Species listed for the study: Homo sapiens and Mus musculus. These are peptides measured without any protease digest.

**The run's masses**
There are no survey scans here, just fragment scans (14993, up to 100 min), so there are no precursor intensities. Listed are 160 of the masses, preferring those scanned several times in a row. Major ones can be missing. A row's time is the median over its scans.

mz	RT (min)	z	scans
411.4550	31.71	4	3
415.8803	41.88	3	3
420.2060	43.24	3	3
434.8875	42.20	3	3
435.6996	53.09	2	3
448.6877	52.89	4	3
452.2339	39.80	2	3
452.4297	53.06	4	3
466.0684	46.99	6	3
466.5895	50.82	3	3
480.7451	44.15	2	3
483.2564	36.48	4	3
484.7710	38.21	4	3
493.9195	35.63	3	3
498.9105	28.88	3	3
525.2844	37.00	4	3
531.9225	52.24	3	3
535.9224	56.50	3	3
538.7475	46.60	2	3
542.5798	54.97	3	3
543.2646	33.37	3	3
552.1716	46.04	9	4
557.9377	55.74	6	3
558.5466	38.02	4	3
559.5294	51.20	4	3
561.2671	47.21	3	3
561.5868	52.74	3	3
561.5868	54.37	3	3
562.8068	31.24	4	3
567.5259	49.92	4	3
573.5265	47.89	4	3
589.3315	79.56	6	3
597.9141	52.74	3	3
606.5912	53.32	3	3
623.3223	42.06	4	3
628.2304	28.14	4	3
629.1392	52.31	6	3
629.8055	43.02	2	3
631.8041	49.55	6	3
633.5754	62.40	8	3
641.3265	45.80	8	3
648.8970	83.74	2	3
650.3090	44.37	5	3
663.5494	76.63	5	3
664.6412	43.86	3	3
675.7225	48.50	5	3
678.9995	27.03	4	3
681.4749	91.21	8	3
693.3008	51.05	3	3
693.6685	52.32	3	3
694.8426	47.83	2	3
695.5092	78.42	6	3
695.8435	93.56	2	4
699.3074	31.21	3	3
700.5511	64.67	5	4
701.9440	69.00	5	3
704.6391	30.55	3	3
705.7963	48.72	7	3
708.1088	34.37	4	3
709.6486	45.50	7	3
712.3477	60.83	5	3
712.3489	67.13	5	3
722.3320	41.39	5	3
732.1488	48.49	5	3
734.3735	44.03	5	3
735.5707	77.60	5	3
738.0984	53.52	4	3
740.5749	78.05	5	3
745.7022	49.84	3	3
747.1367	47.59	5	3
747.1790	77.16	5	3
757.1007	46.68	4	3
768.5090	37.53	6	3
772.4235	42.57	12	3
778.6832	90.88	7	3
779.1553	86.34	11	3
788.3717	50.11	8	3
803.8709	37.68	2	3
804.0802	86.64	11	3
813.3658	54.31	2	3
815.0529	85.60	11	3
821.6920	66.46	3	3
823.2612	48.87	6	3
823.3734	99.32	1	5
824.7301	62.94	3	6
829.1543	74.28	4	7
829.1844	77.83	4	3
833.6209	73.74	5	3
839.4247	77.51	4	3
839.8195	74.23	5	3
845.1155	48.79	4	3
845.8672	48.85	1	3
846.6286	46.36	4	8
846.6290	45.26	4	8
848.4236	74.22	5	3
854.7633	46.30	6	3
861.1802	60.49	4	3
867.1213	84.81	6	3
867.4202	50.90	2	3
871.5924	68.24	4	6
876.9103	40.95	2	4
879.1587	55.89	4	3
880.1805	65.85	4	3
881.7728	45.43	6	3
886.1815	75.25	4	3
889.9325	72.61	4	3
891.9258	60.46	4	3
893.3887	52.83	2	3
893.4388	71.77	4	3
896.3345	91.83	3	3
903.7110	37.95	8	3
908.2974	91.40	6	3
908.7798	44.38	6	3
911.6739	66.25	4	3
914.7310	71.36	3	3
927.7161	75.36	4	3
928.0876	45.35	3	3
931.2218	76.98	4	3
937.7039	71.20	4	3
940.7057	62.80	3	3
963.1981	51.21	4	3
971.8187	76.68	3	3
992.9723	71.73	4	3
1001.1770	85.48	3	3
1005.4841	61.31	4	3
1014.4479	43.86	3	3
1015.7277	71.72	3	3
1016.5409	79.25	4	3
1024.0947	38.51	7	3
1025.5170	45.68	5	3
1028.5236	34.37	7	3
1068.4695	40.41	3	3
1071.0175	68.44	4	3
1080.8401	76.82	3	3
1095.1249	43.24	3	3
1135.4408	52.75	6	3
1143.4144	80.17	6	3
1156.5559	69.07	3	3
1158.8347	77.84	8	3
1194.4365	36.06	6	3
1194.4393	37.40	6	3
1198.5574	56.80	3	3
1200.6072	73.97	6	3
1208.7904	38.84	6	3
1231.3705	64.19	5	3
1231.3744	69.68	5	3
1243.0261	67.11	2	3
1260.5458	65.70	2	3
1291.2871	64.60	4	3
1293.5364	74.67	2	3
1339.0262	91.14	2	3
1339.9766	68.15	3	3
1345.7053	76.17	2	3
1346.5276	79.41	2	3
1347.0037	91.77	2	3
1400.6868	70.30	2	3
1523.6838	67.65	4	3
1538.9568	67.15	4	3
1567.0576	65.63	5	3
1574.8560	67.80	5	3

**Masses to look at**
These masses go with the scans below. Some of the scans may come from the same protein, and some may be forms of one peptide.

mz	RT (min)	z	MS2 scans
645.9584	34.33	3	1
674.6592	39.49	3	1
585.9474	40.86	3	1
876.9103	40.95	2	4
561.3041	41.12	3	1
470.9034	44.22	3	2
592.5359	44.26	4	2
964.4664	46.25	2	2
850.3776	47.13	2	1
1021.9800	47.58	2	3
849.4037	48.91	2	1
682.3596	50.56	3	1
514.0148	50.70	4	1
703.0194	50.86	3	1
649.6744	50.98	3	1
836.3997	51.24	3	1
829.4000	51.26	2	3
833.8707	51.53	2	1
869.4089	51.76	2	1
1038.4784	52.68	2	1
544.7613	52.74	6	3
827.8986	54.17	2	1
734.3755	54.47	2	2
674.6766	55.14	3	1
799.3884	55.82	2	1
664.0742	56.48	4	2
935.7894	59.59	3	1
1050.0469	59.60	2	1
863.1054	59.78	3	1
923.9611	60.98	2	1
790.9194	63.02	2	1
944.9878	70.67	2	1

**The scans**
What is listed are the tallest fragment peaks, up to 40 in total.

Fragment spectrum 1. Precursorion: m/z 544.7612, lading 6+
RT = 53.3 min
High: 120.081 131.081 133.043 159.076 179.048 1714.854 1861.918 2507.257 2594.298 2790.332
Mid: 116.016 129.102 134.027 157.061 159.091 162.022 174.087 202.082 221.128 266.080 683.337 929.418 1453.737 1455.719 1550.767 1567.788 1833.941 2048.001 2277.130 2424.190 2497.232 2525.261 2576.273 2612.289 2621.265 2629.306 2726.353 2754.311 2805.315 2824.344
First choice: unidentified

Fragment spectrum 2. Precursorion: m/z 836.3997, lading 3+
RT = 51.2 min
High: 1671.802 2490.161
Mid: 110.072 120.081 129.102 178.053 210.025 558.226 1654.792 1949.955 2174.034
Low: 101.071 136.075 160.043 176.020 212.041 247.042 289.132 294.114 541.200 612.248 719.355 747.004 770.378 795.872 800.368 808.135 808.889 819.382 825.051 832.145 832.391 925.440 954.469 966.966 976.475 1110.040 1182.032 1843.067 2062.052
First choice: KC(cam)NTATC(cam)ATQRLANFLVHSSNN
Probability correct: 90%
From: Islet amyloid polypeptide (IAPP, P10997, Homo sapiens)
Peak annotations:
101.071  Q immonium
110.072  H immonium
120.081  F immonium
289.132  b2
541.200  y5-NH3
558.226  y5
770.378  y7
795.872  b14++
966.966  y17++
1110.040  y20++
1949.955  b17
2174.034  b19

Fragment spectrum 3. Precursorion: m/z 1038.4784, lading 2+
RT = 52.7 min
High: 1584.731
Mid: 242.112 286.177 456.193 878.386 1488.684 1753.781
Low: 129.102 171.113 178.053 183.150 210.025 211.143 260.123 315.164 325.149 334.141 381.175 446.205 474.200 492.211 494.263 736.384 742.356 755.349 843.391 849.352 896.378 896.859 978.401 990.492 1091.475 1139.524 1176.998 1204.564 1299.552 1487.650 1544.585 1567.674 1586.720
First choice: GTTMTPPADLIEKC(cam)DC(cam)PLG
Probability correct: 99%
From: Laminin subunit alpha-2 (LAMA2, P24043, Homo sapiens)
Peak annotations:
171.113  y2-H2O
183.150  internal-PL-CO
211.143  internal-PL
242.112  b3-H2O
260.123  b3
286.177  y3
334.141  internal-TTM
381.175  internal-PPAD
446.205  y4
474.200  b5-H2O
492.211  b5
494.263  internal-PPADL
843.391  y15++
849.352  y7
978.401  y8
1091.475  y9
1204.564  y10
1584.731  y14

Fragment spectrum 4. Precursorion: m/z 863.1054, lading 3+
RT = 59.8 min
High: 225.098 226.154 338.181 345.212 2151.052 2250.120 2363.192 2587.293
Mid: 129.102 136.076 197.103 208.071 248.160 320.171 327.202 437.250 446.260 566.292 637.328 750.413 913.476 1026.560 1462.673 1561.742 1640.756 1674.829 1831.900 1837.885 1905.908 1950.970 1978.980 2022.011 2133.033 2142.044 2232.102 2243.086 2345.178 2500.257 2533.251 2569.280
First choice: SHLVEALYLVC(cam)GERGFFYTPKT
Probability correct: 99%
From: Insulin (INS, P01308, Homo sapiens) (or a close relative)
Peak annotations:
136.076  Y immonium
197.103  a2
225.098  b2
226.154  internal-PK
248.160  y2
320.171  b3-H2O
327.202  y3-H2O
338.181  b3
345.212  y3
437.250  b4
446.260  y4
566.292  b5
637.328  b6
750.413  b7
913.476  b8
1026.560  b9
1462.673  y12
1561.742  y13
1674.829  y14
1831.900  b16
1837.885  y15
1950.970  y16
1978.980  b17
2022.011  y17
2133.033  y18-H2O
2142.044  b18
2151.052  y18
2232.102  y19-H2O
2243.086  b19
2250.120  y19
2345.178  y20-H2O
2363.192  y20
2500.257  y21
2587.293  precursor

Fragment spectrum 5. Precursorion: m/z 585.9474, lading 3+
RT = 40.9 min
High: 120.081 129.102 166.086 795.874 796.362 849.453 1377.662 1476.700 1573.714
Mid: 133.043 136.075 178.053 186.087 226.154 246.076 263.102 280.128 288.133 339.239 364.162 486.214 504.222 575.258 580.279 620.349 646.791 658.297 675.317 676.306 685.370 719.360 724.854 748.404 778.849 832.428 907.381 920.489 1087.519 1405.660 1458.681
First choice: KC(cam)NTATC(cam)ATQRLANF
Probability correct: 99%
From: Islet amyloid polypeptide (IAPP, P10997, Homo sapiens)
Peak annotations:
120.081  F immonium
133.043  C(cam) immonium
166.086  y1
186.087  internal-AN
263.102  y2-NH3
280.128  y2
288.133  b5++
486.214  b4-H2O
504.222  b4
575.258  b5
620.349  y5
646.791  b11++
658.297  b6-H2O
676.306  b6
748.404  y6
795.874  b14++
832.428  y7-NH3
849.453  y7
920.489  y8
1377.662  a12
1405.660  b12
1458.681  b13-H2O
1476.700  b13
1573.714  b14-NH3

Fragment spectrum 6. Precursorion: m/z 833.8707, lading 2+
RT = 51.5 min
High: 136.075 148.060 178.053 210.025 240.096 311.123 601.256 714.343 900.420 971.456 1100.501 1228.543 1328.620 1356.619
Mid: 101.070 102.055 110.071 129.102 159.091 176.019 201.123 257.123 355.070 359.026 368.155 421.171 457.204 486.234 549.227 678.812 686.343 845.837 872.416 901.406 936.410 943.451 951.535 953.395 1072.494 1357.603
First choice: DDDRVIWAEQQYE
Probability correct: 99%
From: Neuroendocrine convertase 1 (PCSK1, P29120, Homo sapiens)
Peak annotations:
101.070  Q immonium
102.055  E immonium
136.075  Y immonium
148.060  y1
159.091  W immonium
257.123  internal-QQ
311.123  y2
421.171  y3-H2O
457.204  internal-AEQQ
486.234  b8++
549.227  y4-H2O
601.256  b5
678.812  b11++
686.343  a6
714.343  b6
900.420  b7
953.395  y7
971.456  b8
1100.501  b9
1328.620  a11
1356.619  b11

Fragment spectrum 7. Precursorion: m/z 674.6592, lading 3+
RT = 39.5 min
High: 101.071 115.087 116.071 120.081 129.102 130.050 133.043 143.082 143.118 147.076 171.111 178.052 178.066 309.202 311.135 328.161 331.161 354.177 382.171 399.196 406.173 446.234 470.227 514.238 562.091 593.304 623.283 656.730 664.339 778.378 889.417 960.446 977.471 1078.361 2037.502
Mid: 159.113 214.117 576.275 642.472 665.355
First choice: AAANAASTAASSAAQNAFKGNQ
Probability correct: 99%
From: Secretory carrier-associated membrane protein 1 (SCAMP1, O15126, Homo sapiens)
Peak annotations:
101.071  Q immonium
115.087  a2
120.081  F immonium
130.050  y1-NH3
143.082  b2
147.076  y1
214.117  b3
311.135  b4-NH3
328.161  b4
331.161  internal-AAST
382.171  b5-NH3
399.196  b5
446.234  y4
470.227  b6
576.275  y5-NH3
593.304  y5
664.339  y6
778.378  y7
889.417  y8-NH3
960.446  y9-NH3
977.471  y9

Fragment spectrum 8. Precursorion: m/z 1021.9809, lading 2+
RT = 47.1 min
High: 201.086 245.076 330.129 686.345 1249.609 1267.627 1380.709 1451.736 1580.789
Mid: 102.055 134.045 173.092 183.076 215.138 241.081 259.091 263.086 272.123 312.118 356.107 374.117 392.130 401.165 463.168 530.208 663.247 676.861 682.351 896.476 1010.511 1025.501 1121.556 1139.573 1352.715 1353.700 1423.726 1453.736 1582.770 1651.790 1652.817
First choice: ELSAERPLNEQIAEAEED
Probability correct: 99%
From: Secretogranin-3 (SCG3, Q8WXD2, Homo sapiens)
Peak annotations:
102.055  a1
134.045  y1
173.092  internal-AE-CO
183.076  internal-AE-H2O
201.086  internal-AE
215.138  a2
241.081  internal-EE-H2O
245.076  y2-H2O
259.091  internal-EE
263.086  y2
272.123  internal-AEA
312.118  internal-EAE-H2O
330.129  internal-EAE
374.117  y3-H2O
392.130  y3
401.165  internal-AEAE
463.168  y4
663.247  y6
682.351  b12-NH3++
686.345  b6
896.476  b8
1121.556  b10-H2O
1139.573  b10
1249.609  b11-H2O
1267.627  b11
1352.715  a12
1380.709  b12
1451.736  b13
1580.789  b14

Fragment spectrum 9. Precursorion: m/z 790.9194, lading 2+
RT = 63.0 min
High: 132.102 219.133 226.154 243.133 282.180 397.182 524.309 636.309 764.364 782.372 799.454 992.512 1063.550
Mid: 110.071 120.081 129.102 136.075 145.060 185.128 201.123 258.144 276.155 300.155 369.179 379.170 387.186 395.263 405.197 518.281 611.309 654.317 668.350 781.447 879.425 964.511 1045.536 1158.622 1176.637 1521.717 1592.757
First choice: GGGPGAGSLQPLALEGSL
Probability correct: 99%
From: Insulin (INS, P01308, Homo sapiens)
Peak annotations:
132.102  y1
145.060  internal-GS
185.128  internal-LA
201.123  y2-H2O
219.133  y2
243.133  internal-LE
258.144  y3-H2O
276.155  y3
282.180  internal-PLA
300.155  internal-LEG
379.170  b6-H2O
387.186  y4-H2O
395.263  internal-PLAL
397.182  b6
405.197  y4
518.281  y5
524.309  internal-PLALE
636.309  b9-H2O
654.317  b9
764.364  b10-H2O
781.447  y8-H2O
782.372  b10
799.454  y8
879.425  b11
992.512  b12
1045.536  b13-H2O
1063.550  b13
1158.622  b14-H2O
1176.637  b14

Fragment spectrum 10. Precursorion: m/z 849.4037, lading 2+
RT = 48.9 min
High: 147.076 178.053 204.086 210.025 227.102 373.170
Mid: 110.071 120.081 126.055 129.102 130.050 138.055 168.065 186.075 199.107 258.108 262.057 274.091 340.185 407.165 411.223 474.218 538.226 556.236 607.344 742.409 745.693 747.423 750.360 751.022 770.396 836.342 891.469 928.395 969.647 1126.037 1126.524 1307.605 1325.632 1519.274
First choice: APLEPVYPGDNATPEQ
Probability correct: 90%
From: Pancreatic polypeptide prohormone (PPY, P01298, Homo sapiens)
Peak annotations:
130.050  y1-NH3
147.076  y1
258.108  y2-H2O
340.185  internal-PLE
373.170  y3
411.223  b4
474.218  y4
556.236  internal-PGDNAT
607.344  b6
928.395  y9
1325.632  b13

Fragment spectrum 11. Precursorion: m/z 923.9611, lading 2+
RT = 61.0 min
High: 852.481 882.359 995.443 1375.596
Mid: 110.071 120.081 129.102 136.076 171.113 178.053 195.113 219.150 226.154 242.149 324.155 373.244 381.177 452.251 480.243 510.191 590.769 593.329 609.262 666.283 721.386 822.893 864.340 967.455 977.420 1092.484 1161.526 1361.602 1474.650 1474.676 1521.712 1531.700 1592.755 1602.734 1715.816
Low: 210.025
First choice: AADHDVGSELPPEGVLGAL
Probability correct: 99%
From: ProSAAS (PCSK1N, Q9UHG2, Homo sapiens)
Peak annotations:
110.071  H immonium
171.113  internal-LG
195.113  internal-PP
242.149  y3-H2O
324.155  internal-PPE
373.244  y4
381.177  internal-PPEG
480.243  internal-PPEGV
510.191  b5
593.329  internal-PPEGVL
609.262  b6
666.283  b7
822.893  b17++
852.481  y9
864.340  b9-H2O
882.359  b9
977.420  b10-H2O
995.443  b10
1092.484  b11
1375.596  b14
1474.676  b15
1715.816  b18

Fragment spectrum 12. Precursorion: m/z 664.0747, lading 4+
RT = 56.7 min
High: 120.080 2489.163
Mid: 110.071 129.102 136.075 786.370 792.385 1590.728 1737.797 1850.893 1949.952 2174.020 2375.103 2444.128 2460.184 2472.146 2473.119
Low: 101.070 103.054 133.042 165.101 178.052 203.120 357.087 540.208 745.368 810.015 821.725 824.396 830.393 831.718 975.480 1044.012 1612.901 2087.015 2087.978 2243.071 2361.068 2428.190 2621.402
First choice: KC(cam)NTATC(cam)ATQRLANFLVHSSNNF-(amid)
Probability correct: 90%
From: Islet amyloid polypeptide (IAPP, P10997, Homo sapiens)
Peak annotations:
101.070  Q immonium
110.071  H immonium
120.080  F immonium
133.042  C(cam) immonium
165.101  y1
792.385  b21+++
830.393  b22+++
975.480  b17++
1044.012  b18++
1590.728  b14
1737.797  b15
1850.893  b16
1949.952  b17
2087.015  b18
2174.020  b19
2243.071  b20-H2O
2375.103  b21
2472.146  b22-NH3
2489.163  b22

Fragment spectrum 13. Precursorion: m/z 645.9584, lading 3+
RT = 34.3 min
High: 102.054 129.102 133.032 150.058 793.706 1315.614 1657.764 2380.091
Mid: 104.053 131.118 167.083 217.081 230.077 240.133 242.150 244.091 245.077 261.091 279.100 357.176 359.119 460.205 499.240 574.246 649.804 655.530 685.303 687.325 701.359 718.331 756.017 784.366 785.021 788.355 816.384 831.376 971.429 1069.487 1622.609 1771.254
First choice: DSKENIEKNEQINDEM
Probability correct: 90%
From: Secretogranin-2 (SCG2, P13521, Homo sapiens)
Peak annotations:
102.054  E immonium
104.053  M immonium
150.058  y1
217.081  internal-DE-CO
230.077  internal-ND
242.150  internal-QI
244.091  internal-EN
245.077  internal-DE
261.091  y2-H2O
279.100  y2
357.176  internal-ENI
359.119  internal-NDE
460.205  b4
574.246  b5
687.325  b6
1315.614  b11
1657.764  b14

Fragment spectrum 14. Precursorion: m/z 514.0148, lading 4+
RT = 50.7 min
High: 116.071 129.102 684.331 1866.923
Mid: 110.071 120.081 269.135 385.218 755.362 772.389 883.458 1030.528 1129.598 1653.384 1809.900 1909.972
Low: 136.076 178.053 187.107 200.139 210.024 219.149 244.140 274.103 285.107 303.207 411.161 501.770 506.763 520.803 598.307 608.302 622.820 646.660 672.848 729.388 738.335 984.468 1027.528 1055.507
First choice: RLDPSDAKFVDVIHTDGAP
Probability correct: 99%
From: Pancreatic triacylglycerol lipase (PNLIP, P16233, Homo sapiens)
Peak annotations:
110.071  H immonium
116.071  y1
120.081  F immonium
187.107  y2
200.139  internal-AK
274.103  internal-SDA
385.218  b3
411.161  internal-HTDG
506.763  b9-H2O++
622.820  b11++
646.660  b18+++
684.331  b6
738.335  b7-NH3
755.362  b7
883.458  b8
1030.528  b9
1129.598  b10
1809.900  b16
1866.923  b17

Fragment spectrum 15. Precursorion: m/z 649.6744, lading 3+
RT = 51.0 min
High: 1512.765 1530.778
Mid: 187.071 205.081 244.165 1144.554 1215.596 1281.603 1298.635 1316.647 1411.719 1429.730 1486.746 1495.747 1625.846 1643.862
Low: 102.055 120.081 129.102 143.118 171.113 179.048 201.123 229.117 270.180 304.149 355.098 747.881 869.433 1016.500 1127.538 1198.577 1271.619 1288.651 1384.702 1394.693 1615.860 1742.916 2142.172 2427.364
First choice: QINRYGHFQATITIVEG
Probability correct: 99%
From: Transmembrane glycoprotein NMB (GPNMB, Q14956, Homo sapiens)
Peak annotations:
102.055  E immonium
120.081  F immonium
187.071  y2-H2O
201.123  internal-VE-CO
205.081  y2
229.117  internal-VE
304.149  y3
869.433  b7
1016.500  b8
1127.538  b9-NH3
1144.554  b9
1198.577  b10-NH3
1215.596  b10
1288.651  a11
1298.635  b11-H2O
1316.647  b11
1411.719  b12-H2O
1429.730  b12
1512.765  b13-H2O
1530.778  b13
1615.860  a14
1625.846  b14-H2O
1643.862  b14
1742.916  b15

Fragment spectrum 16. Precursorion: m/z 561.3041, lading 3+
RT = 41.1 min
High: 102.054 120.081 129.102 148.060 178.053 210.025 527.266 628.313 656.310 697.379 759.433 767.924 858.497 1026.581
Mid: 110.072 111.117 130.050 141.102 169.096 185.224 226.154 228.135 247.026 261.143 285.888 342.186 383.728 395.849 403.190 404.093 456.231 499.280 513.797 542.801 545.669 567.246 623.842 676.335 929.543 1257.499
First choice: RNANAEPAVQRTLLE
Probability correct: 99%
From: CD99 antigen (CD99, P14209, Homo sapiens)
Peak annotations:
102.054  E immonium
130.050  y1-H2O
141.102  internal-PA-CO
148.060  y1
169.096  internal-PA
228.135  internal-VQ
261.143  y2
342.186  b3
456.231  b4
513.797  y9++
527.266  b5
628.313  a6
656.310  b6
697.379  y13-H2O++
759.433  y6
767.924  b14++
858.497  y7
929.543  y8
1026.581  y9

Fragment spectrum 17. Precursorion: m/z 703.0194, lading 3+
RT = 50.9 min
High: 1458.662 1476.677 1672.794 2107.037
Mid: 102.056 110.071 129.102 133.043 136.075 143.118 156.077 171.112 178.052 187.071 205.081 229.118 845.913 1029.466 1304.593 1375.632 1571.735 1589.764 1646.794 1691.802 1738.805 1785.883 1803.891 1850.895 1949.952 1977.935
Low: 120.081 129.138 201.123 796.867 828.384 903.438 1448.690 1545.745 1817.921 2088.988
Relative to scan 15, this peptide measures about 160.04 Da heavier. Shared peaks include that scan's y2. Shifted by that mass: scan 15's b7 to 1029.466 (b8 here), b9 to 1304.593 (b10 here), b10 to 1375.632 (b11 here), b11 to 1476.677 (b12 here), b12 to 1589.764 (b13 here).
First choice: C(cam)QINRYGHFQATITIVEG
Probability correct: 90%
From: Transmembrane glycoprotein NMB (GPNMB, Q14956, Homo sapiens)
Peak annotations:
102.056  E immonium
110.071  H immonium
120.081  F immonium
133.043  a1
136.075  Y immonium
187.071  y2-H2O
201.123  internal-VE-CO
205.081  y2
229.118  internal-VE
845.913  b14++
1029.466  b8
1304.593  b10
1375.632  b11
1448.690  a12
1458.662  b12-H2O
1476.677  b12
1589.764  b13
1672.794  b14-H2O
1785.883  b15-H2O
1803.891  b15
2107.037  precursor

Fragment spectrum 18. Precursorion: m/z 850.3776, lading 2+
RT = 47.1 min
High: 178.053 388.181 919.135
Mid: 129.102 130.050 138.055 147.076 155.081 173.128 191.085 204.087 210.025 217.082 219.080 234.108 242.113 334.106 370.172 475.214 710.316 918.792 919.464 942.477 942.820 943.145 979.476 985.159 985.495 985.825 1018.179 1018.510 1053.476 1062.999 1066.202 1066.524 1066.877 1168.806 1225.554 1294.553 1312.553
First choice: SMDFKTLTEGDSPGSQ
Probability correct: 99%
From: Transmembrane ascorbate-dependent reductase CYB561 (CYB561, P49447, Homo sapiens)
Peak annotations:
130.050  y1-NH3
147.076  y1
155.081  internal-PG
191.085  a2
217.082  y2-NH3
219.080  b2
234.108  y2
242.113  internal-SPG
334.106  b3
370.172  y4-H2O
388.181  y4
475.214  y5
710.316  b6
1294.553  b12-H2O

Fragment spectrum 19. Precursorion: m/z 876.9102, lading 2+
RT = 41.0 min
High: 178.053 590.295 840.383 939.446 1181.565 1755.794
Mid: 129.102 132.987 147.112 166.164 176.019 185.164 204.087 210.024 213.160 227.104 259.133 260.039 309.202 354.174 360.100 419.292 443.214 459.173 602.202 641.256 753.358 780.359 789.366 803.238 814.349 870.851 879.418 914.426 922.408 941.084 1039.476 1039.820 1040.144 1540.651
First choice: VLDDEGGQVSYPSMQK
Probability correct: 99%
From: Catenin delta-1 (CTNND1, O60716, Homo sapiens)
Peak annotations:
129.102  y1-H2O
147.112  y1
185.164  a2
213.160  b2
360.100  internal-DDE
443.214  b4
590.295  y5
753.358  y6
814.349  b8
840.383  y7
939.446  y8
1181.565  y11
1540.651  y14

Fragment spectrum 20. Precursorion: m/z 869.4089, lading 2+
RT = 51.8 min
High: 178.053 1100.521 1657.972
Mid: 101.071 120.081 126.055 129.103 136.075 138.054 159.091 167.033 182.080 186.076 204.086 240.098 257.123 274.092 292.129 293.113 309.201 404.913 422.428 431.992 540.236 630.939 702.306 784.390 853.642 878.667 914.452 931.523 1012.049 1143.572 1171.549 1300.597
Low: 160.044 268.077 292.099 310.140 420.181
First choice: LSDDDRVIWAEQQY
Probability correct: 90%
From: Neuroendocrine convertase 1 (PCSK1, P29120, Homo sapiens)
Peak annotations:
101.071  Q immonium
136.075  Y immonium
159.091  W immonium
182.080  y1
292.129  y2-H2O
293.113  y2-NH3
310.140  y2
420.181  y3-H2O
702.306  b6
914.452  b8
1100.521  b9
1143.572  a10
1171.549  b10
1300.597  b11

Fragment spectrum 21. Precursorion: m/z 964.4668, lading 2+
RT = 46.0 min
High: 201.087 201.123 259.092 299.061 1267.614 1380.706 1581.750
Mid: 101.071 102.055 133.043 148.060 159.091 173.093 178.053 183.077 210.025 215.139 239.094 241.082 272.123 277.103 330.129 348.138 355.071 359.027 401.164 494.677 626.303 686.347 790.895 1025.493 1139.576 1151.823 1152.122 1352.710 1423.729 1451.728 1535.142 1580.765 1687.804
Compared with scan 8, the neutral mass is about 115.03 Da lighter. Recurring here: that scan's b6, b10, b11, b12, b13 and b14. Shifted by that mass: scan 8's y2 to 148.060 (y1 here), y3 to 277.103 (y2 here), y4 to 348.138 (y3 here).
First choice: ELSAERPLNEQIAEAEE
Probability correct: 99%
From: Secretogranin-3 (SCG3, Q8WXD2, Homo sapiens)
Peak annotations:
101.071  Q immonium
102.055  a1
148.060  y1
173.093  internal-AE-CO
183.077  internal-AE-H2O
201.087  internal-AE
201.123  internal-LS
215.139  a2
259.092  y2-H2O
272.123  internal-AEA
277.103  y2
330.129  y3-H2O
348.138  y3
401.164  internal-AEAE
686.347  b6
790.895  b14++
1139.576  b10
1267.614  b11
1352.710  a12
1380.706  b12
1451.728  b13
1580.765  b14
1581.750  y14-NH3

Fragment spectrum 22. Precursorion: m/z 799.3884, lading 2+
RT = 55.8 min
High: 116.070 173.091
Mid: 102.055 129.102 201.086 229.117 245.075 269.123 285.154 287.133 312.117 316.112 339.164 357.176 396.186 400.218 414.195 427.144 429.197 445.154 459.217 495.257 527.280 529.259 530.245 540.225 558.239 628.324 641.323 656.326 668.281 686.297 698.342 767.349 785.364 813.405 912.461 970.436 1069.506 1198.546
First choice: EAEDLQVGQVELGGGP
Probability correct: 99%
From: Insulin (INS, P01308, Homo sapiens)
Peak annotations:
102.055  a1
116.070  y1
173.091  y2
201.086  b2
229.117  internal-DL
245.075  internal-ED
269.123  y4-H2O
285.154  internal-QVG
287.133  y4
312.117  b3-H2O
316.112  internal-AED
357.176  internal-DLQ
400.218  y5
414.195  internal-GQVE
427.144  b4-H2O
429.197  internal-AEDL
445.154  b4
529.259  y6
530.245  a5
540.225  b5-H2O
558.239  b5
628.324  y7
668.281  b6-H2O
686.297  b6
767.349  b7-H2O
785.364  b7
813.405  y9
912.461  y10
970.436  b9
1069.506  b10
1198.546  b11

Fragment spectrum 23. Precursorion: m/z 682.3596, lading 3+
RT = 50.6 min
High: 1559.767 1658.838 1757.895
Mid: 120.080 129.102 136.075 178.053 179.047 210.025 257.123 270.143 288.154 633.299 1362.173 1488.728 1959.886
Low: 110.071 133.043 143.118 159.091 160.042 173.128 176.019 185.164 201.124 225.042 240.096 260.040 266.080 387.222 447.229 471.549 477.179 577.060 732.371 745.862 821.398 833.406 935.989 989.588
First choice: SSLVVAPRC(cam)ELTVWSRQG
Probability correct: 90%
From: Syncollin (SYCN, Q0VAF6, Homo sapiens)
Peak annotations:
133.043  C(cam) immonium
159.091  W immonium
173.128  internal-SL-CO
201.124  internal-SL
270.143  b3-H2O
288.154  b3
387.222  b4
447.229  y4
633.299  y5
732.371  y6
821.398  y14-NH3++
935.989  y16++
1488.728  y12
1559.767  y13
1658.838  y14
1757.895  y15

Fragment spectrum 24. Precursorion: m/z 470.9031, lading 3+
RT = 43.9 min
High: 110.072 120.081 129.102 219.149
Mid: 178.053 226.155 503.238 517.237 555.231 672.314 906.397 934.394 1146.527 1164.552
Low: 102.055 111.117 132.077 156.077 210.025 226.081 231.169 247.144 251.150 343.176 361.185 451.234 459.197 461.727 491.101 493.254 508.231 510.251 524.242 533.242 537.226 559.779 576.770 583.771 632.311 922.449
First choice: FVNQHLC(cam)GSHLV
Probability correct: 99%
From: Insulin (INS, P01308, Homo sapiens) (or a close relative)
Peak annotations:
110.072  H immonium
120.081  F immonium
219.149  a2
231.169  y2
247.144  b2
251.150  internal-HL
343.176  b3-H2O
361.185  b3
461.727  y8++
517.237  y9-NH3++
632.311  y11++
672.314  y6
922.449  y8
1146.527  y10-H2O
1164.552  y10

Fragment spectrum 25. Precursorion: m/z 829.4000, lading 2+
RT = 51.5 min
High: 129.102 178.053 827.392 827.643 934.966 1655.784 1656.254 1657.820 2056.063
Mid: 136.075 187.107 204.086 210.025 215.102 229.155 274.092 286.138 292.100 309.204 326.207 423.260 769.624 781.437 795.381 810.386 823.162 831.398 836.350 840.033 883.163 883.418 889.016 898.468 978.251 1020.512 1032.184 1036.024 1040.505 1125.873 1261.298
First choice: no reliable match

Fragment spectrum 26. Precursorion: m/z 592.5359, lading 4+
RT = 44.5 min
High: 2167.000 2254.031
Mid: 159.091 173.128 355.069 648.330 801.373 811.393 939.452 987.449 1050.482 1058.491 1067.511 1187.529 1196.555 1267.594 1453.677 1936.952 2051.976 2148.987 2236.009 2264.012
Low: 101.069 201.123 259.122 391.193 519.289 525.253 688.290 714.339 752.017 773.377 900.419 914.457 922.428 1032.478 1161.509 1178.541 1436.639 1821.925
Against scan 20, this peptide measures about 629.31 Da heavier. Recurring here: scan 20's b8. Moved by the same mass: that scan's y1 to 811.393 (y6 here), y2 to 939.452 (y7 here).
First choice: LSDDDRVIWAEQQYEKERS
Probability correct: 99%
From: Neuroendocrine convertase 1 (PCSK1, P29120, Homo sapiens)
Peak annotations:
159.091  W immonium
173.128  a2
201.123  b2
391.193  y3
519.289  y4
525.253  y8-H2O++
648.330  y5
752.017  y18+++
773.377  a7
801.373  b7
811.393  y6
914.457  b8
922.428  y7-NH3
939.452  y7
1050.482  y8-NH3
1067.511  y8
1178.541  y9-H2O
1196.555  y9
1267.594  y10
1436.639  y11-NH3
1453.677  y11
1821.925  y14
1936.952  y15
2051.976  y16
2148.987  y17-H2O
2167.000  y17
2236.009  y18-H2O
2254.031  y18

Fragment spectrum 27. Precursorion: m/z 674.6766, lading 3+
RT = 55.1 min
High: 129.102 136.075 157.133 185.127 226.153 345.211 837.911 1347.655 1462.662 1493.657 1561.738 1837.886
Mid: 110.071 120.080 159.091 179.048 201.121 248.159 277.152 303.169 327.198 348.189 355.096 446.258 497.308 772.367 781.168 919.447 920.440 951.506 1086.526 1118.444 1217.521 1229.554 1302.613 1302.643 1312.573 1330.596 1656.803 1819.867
Against scan 4, the neutral mass is about 565.29 Da lighter. Shared peaks include scan 4's y2, y3, y4, y12, y13 and y15. Moved by the same mass: scan 4's b7 to 185.127 (b2 here), b8 to 348.189 (b3 here).
First choice: ALYLVC(cam)GERGFFYTPKT
Probability correct: 99%
From: Insulin (INS, P01308, Homo sapiens) (or a close relative)
Peak annotations:
120.080  F immonium
136.075  Y immonium
157.133  a2
185.127  b2
226.153  internal-PK
248.159  y2
277.152  internal-LY
327.198  y3-H2O
345.211  y3
348.189  b3
446.258  y4
772.367  y13-H2O++
837.911  y14++
919.447  y15++
1302.643  y11
1462.662  y12
1561.738  y13
1656.803  y14-H2O
1819.867  y15-H2O
1837.886  y15

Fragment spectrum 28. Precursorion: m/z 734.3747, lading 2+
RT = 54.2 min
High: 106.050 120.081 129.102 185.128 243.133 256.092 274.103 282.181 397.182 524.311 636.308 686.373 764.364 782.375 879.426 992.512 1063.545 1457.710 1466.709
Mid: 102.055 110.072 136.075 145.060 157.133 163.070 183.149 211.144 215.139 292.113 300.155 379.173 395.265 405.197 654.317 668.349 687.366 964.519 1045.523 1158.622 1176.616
Compared with scan 9, the neutral mass is about 113.09 Da lighter. Shared peaks include that scan's b6, b9, b10, b11, b12, b13 and b14. Moved by the same mass: scan 9's y3 to 163.070 (y2 here), y4 to 292.113 (y3 here), y5 to 405.197 (y4 here), y8 to 686.373 (y7 here).
First choice: GGGPGAGSLQPLALEGS
Probability correct: 99%
From: Insulin (INS, P01308, Homo sapiens)
Peak annotations:
102.055  E immonium
106.050  y1
145.060  y2-H2O
157.133  internal-LA-CO
163.070  y2
183.149  internal-PL-CO
185.128  internal-LA
211.144  internal-PL
215.139  internal-LE-CO
243.133  internal-LE
274.103  y3-H2O
282.181  internal-PLA
292.113  y3
300.155  internal-LEG
379.173  b6-H2O
395.265  internal-PLAL
397.182  b6
405.197  y4
636.308  b9-H2O
654.317  b9
668.349  y7-H2O
686.373  y7
764.364  b10-H2O
782.375  b10
879.426  b11
964.519  a12
992.512  b12
1045.523  b13-H2O
1063.545  b13
1158.622  b14-H2O
1176.616  b14

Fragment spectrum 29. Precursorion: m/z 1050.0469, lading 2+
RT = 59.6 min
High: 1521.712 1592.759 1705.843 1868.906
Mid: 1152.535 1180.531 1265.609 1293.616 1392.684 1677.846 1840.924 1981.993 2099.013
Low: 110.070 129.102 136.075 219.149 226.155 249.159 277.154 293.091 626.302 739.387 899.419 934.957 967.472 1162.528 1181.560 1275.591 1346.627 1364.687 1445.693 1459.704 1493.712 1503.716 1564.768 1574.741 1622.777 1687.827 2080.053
First choice: FVNQHLC(cam)GSHLVEALYLV
Probability correct: 90%
From: Insulin (INS, P01308, Homo sapiens) (or a close relative)
Peak annotations:
110.070  H immonium
136.075  Y immonium
219.149  a2
249.159  internal-LY-CO
277.154  internal-LY
626.302  b5
739.387  b6
899.419  b7
934.957  b16++
1152.535  a10
1162.528  b10-H2O
1180.531  b10
1275.591  b11-H2O
1293.616  b11
1364.687  a12
1392.684  b12
1503.716  b13-H2O
1521.712  b13
1564.768  a14
1574.741  b14-H2O
1592.759  b14
1677.846  a15
1687.827  b15-H2O
1705.843  b15
1840.924  a16
1868.906  b16
1981.993  b17

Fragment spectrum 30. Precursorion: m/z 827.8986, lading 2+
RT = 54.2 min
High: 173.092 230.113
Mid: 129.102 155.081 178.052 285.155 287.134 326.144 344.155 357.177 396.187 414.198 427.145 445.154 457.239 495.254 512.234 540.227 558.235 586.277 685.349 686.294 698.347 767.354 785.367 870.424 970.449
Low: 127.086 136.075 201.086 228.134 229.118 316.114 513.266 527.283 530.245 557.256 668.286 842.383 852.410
Relative to scan 22, this peptide measures about 57.02 Da heavier. Shared peaks include that scan's b2, b4, b5, b6, b7 and b9. Shifted by that mass: that scan's y1 to 173.092 (y2 here), y2 to 230.113 (y3 here), y4 to 344.155 (y5 here), y5 to 457.239 (y6 here), y6 to 586.277 (y7 here).
First choice: EAEDLQVGQVELGGGPG
Probability correct: 99%
From: Insulin (INS, P01308, Homo sapiens)
Peak annotations:
155.081  y2-H2O
173.092  y2
201.086  b2
228.134  internal-QV
229.118  internal-DL
230.113  y3
285.155  internal-QVG
287.134  y4
316.114  internal-AED
344.155  y5
357.177  internal-DLQ
414.198  internal-GQVE
427.145  b4-H2O
445.154  b4
457.239  y6
530.245  a5
540.227  b5-H2O
558.235  b5
586.277  y7
668.286  b6-H2O
685.349  y8
686.294  b6
767.354  b7-H2O
785.367  b7
842.383  b8
852.410  y10-H2O
870.424  y10
970.449  b9

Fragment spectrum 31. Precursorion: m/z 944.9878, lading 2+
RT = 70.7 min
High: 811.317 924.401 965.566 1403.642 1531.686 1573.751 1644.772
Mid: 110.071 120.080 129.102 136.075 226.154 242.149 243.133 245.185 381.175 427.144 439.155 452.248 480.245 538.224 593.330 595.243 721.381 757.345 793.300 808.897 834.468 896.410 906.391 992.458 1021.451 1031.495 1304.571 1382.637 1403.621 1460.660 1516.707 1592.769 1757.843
First choice: ADHDVGSELPPEGVLGALL
Probability correct: 99%
From: ProSAAS (PCSK1N, Q9UHG2, Homo sapiens)
Peak annotations:
110.071  H immonium
242.149  internal-LGA
243.133  internal-EL
245.185  y2
381.175  internal-PPEG
439.155  b4
480.245  internal-PPEGV
538.224  b5
593.330  internal-PPEGVL
595.243  b6
793.300  b8-H2O
811.317  b8
896.410  a9
906.391  b9-H2O
924.401  b9
965.566  y10
1021.451  b10
1304.571  b13
1403.642  b14
1516.707  b15
1573.751  b16
1644.772  b17
1757.843  b18

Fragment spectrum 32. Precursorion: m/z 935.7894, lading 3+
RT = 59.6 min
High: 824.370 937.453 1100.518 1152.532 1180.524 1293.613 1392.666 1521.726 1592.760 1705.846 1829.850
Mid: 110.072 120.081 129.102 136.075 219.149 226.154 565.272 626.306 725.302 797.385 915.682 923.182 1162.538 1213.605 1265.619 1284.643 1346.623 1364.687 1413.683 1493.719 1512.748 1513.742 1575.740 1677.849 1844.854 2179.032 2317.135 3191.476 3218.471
Compared with scan 29, this peptide measures about 706.27 Da heavier. The peaks in common include scan 29's b5, b10, b11, b13, b14 and b15.
First choice: FVNQHLC(cam)GSHLVEALYLVC(cam)GERGF
Probability correct: 99%
From: Insulin (INS, P01308, Homo sapiens) (or a close relative)
Peak annotations:
110.072  H immonium
120.081  F immonium
136.075  Y immonium
219.149  a2
565.272  y5
626.306  b5
725.302  y6
824.370  y7
937.453  y8
1100.518  y9
1152.532  a10
1180.524  b10
1213.605  y10
1265.619  a11
1284.643  y11
1293.613  b11
1413.683  y12
1493.719  a13
1512.748  y13
1513.742  y13 M+1
1521.726  b13
1575.740  b14-NH3
1592.760  b14
1677.849  a15
1705.846  b15
2317.135  y20

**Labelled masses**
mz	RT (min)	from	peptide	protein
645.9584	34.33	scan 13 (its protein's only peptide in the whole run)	DSKENIEKNEQINDEM	SCG2 (rests on one peptide)
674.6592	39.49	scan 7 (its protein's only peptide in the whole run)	AAANAASTAASSAAQNAFKGNQ	SCAMP1 (rests on one peptide)
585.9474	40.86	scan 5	KC(cam)NTATC(cam)ATQRLANF	IAPP
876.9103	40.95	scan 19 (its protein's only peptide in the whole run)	VLDDEGGQVSYPSMQK	CTNND1 (rests on one peptide)
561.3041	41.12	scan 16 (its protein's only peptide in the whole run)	RNANAEPAVQRTLLE	CD99 (rests on one peptide)
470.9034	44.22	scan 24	FVNQHLC(cam)GSHLV	INS (or a close relative)
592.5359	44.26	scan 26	LSDDDRVIWAEQQYEKERS	PCSK1
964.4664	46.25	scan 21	ELSAERPLNEQIAEAEE	SCG3
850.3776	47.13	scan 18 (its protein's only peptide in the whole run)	SMDFKTLTEGDSPGSQ	CYB561 (rests on one peptide)
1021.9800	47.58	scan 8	ELSAERPLNEQIAEAEED	SCG3
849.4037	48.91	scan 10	APLEPVYPGDNATPEQ	PPY
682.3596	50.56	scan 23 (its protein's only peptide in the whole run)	SSLVVAPRC(cam)ELTVWSRQG	SYCN (rests on one peptide)
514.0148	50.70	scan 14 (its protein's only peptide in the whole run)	RLDPSDAKFVDVIHTDGAP	PNLIP (rests on one peptide)
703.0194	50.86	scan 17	C(cam)QINRYGHFQATITIVEG	GPNMB
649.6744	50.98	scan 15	QINRYGHFQATITIVEG	GPNMB
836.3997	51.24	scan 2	KC(cam)NTATC(cam)ATQRLANFLVHSSNN	IAPP
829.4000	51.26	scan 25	unknown	-
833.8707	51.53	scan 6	DDDRVIWAEQQYE	PCSK1
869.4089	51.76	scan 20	LSDDDRVIWAEQQY	PCSK1
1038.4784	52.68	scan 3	GTTMTPPADLIEKC(cam)DC(cam)PLG	LAMA2
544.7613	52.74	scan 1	unknown	-
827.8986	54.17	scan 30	EAEDLQVGQVELGGGPG	INS
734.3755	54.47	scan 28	GGGPGAGSLQPLALEGS	INS
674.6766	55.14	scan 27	ALYLVC(cam)GERGFFYTPKT	INS (or a close relative)
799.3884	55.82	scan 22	EAEDLQVGQVELGGGP	INS
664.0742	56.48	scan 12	KC(cam)NTATC(cam)ATQRLANFLVHSSNNF-(amid)	IAPP
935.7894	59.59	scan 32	FVNQHLC(cam)GSHLVEALYLVC(cam)GERGF	INS (or a close relative)
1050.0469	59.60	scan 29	FVNQHLC(cam)GSHLVEALYLV	INS (or a close relative)
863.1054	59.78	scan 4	SHLVEALYLVC(cam)GERGFFYTPKT	INS (or a close relative)
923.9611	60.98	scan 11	AADHDVGSELPPEGVLGAL	PCSK1N
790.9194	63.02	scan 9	GGGPGAGSLQPLALEGSL	INS
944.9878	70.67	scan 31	ADHDVGSELPPEGVLGALL	PCSK1N

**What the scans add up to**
- Scans 2, 5 and 12: 3 peptides of Islet amyloid polypeptide (IAPP, P10997, Homo sapiens). These scans cover residues 34-56 of its 89 residues.
- Scans 4, 9, 22, 24, 27, 28, 29, 30 and 32: 9 peptides of Insulin (INS, P01308, Homo sapiens). These scans cover residues 25-54 and 57-86 of its 110 residues. 5 of the peptides could also come from a close relative.
- Scans 6, 20 and 26: 3 peptides of Neuroendocrine convertase 1 (PCSK1, P29120, Homo sapiens). These scans cover residues 90-108 of its 753 residues.
- Scans 8 and 21: 2 peptides of Secretogranin-3 (SCG3, Q8WXD2, Homo sapiens). These scans cover residues 35-52 of its 468 residues.
- Scans 11 and 31: 2 peptides of ProSAAS (PCSK1N, Q9UHG2, Homo sapiens). These scans cover residues 221-240 of its 260 residues.
- Scans 15 and 17: 2 peptides of Transmembrane glycoprotein NMB (GPNMB, Q14956, Homo sapiens). These scans cover residues 369-386 of its 572 residues.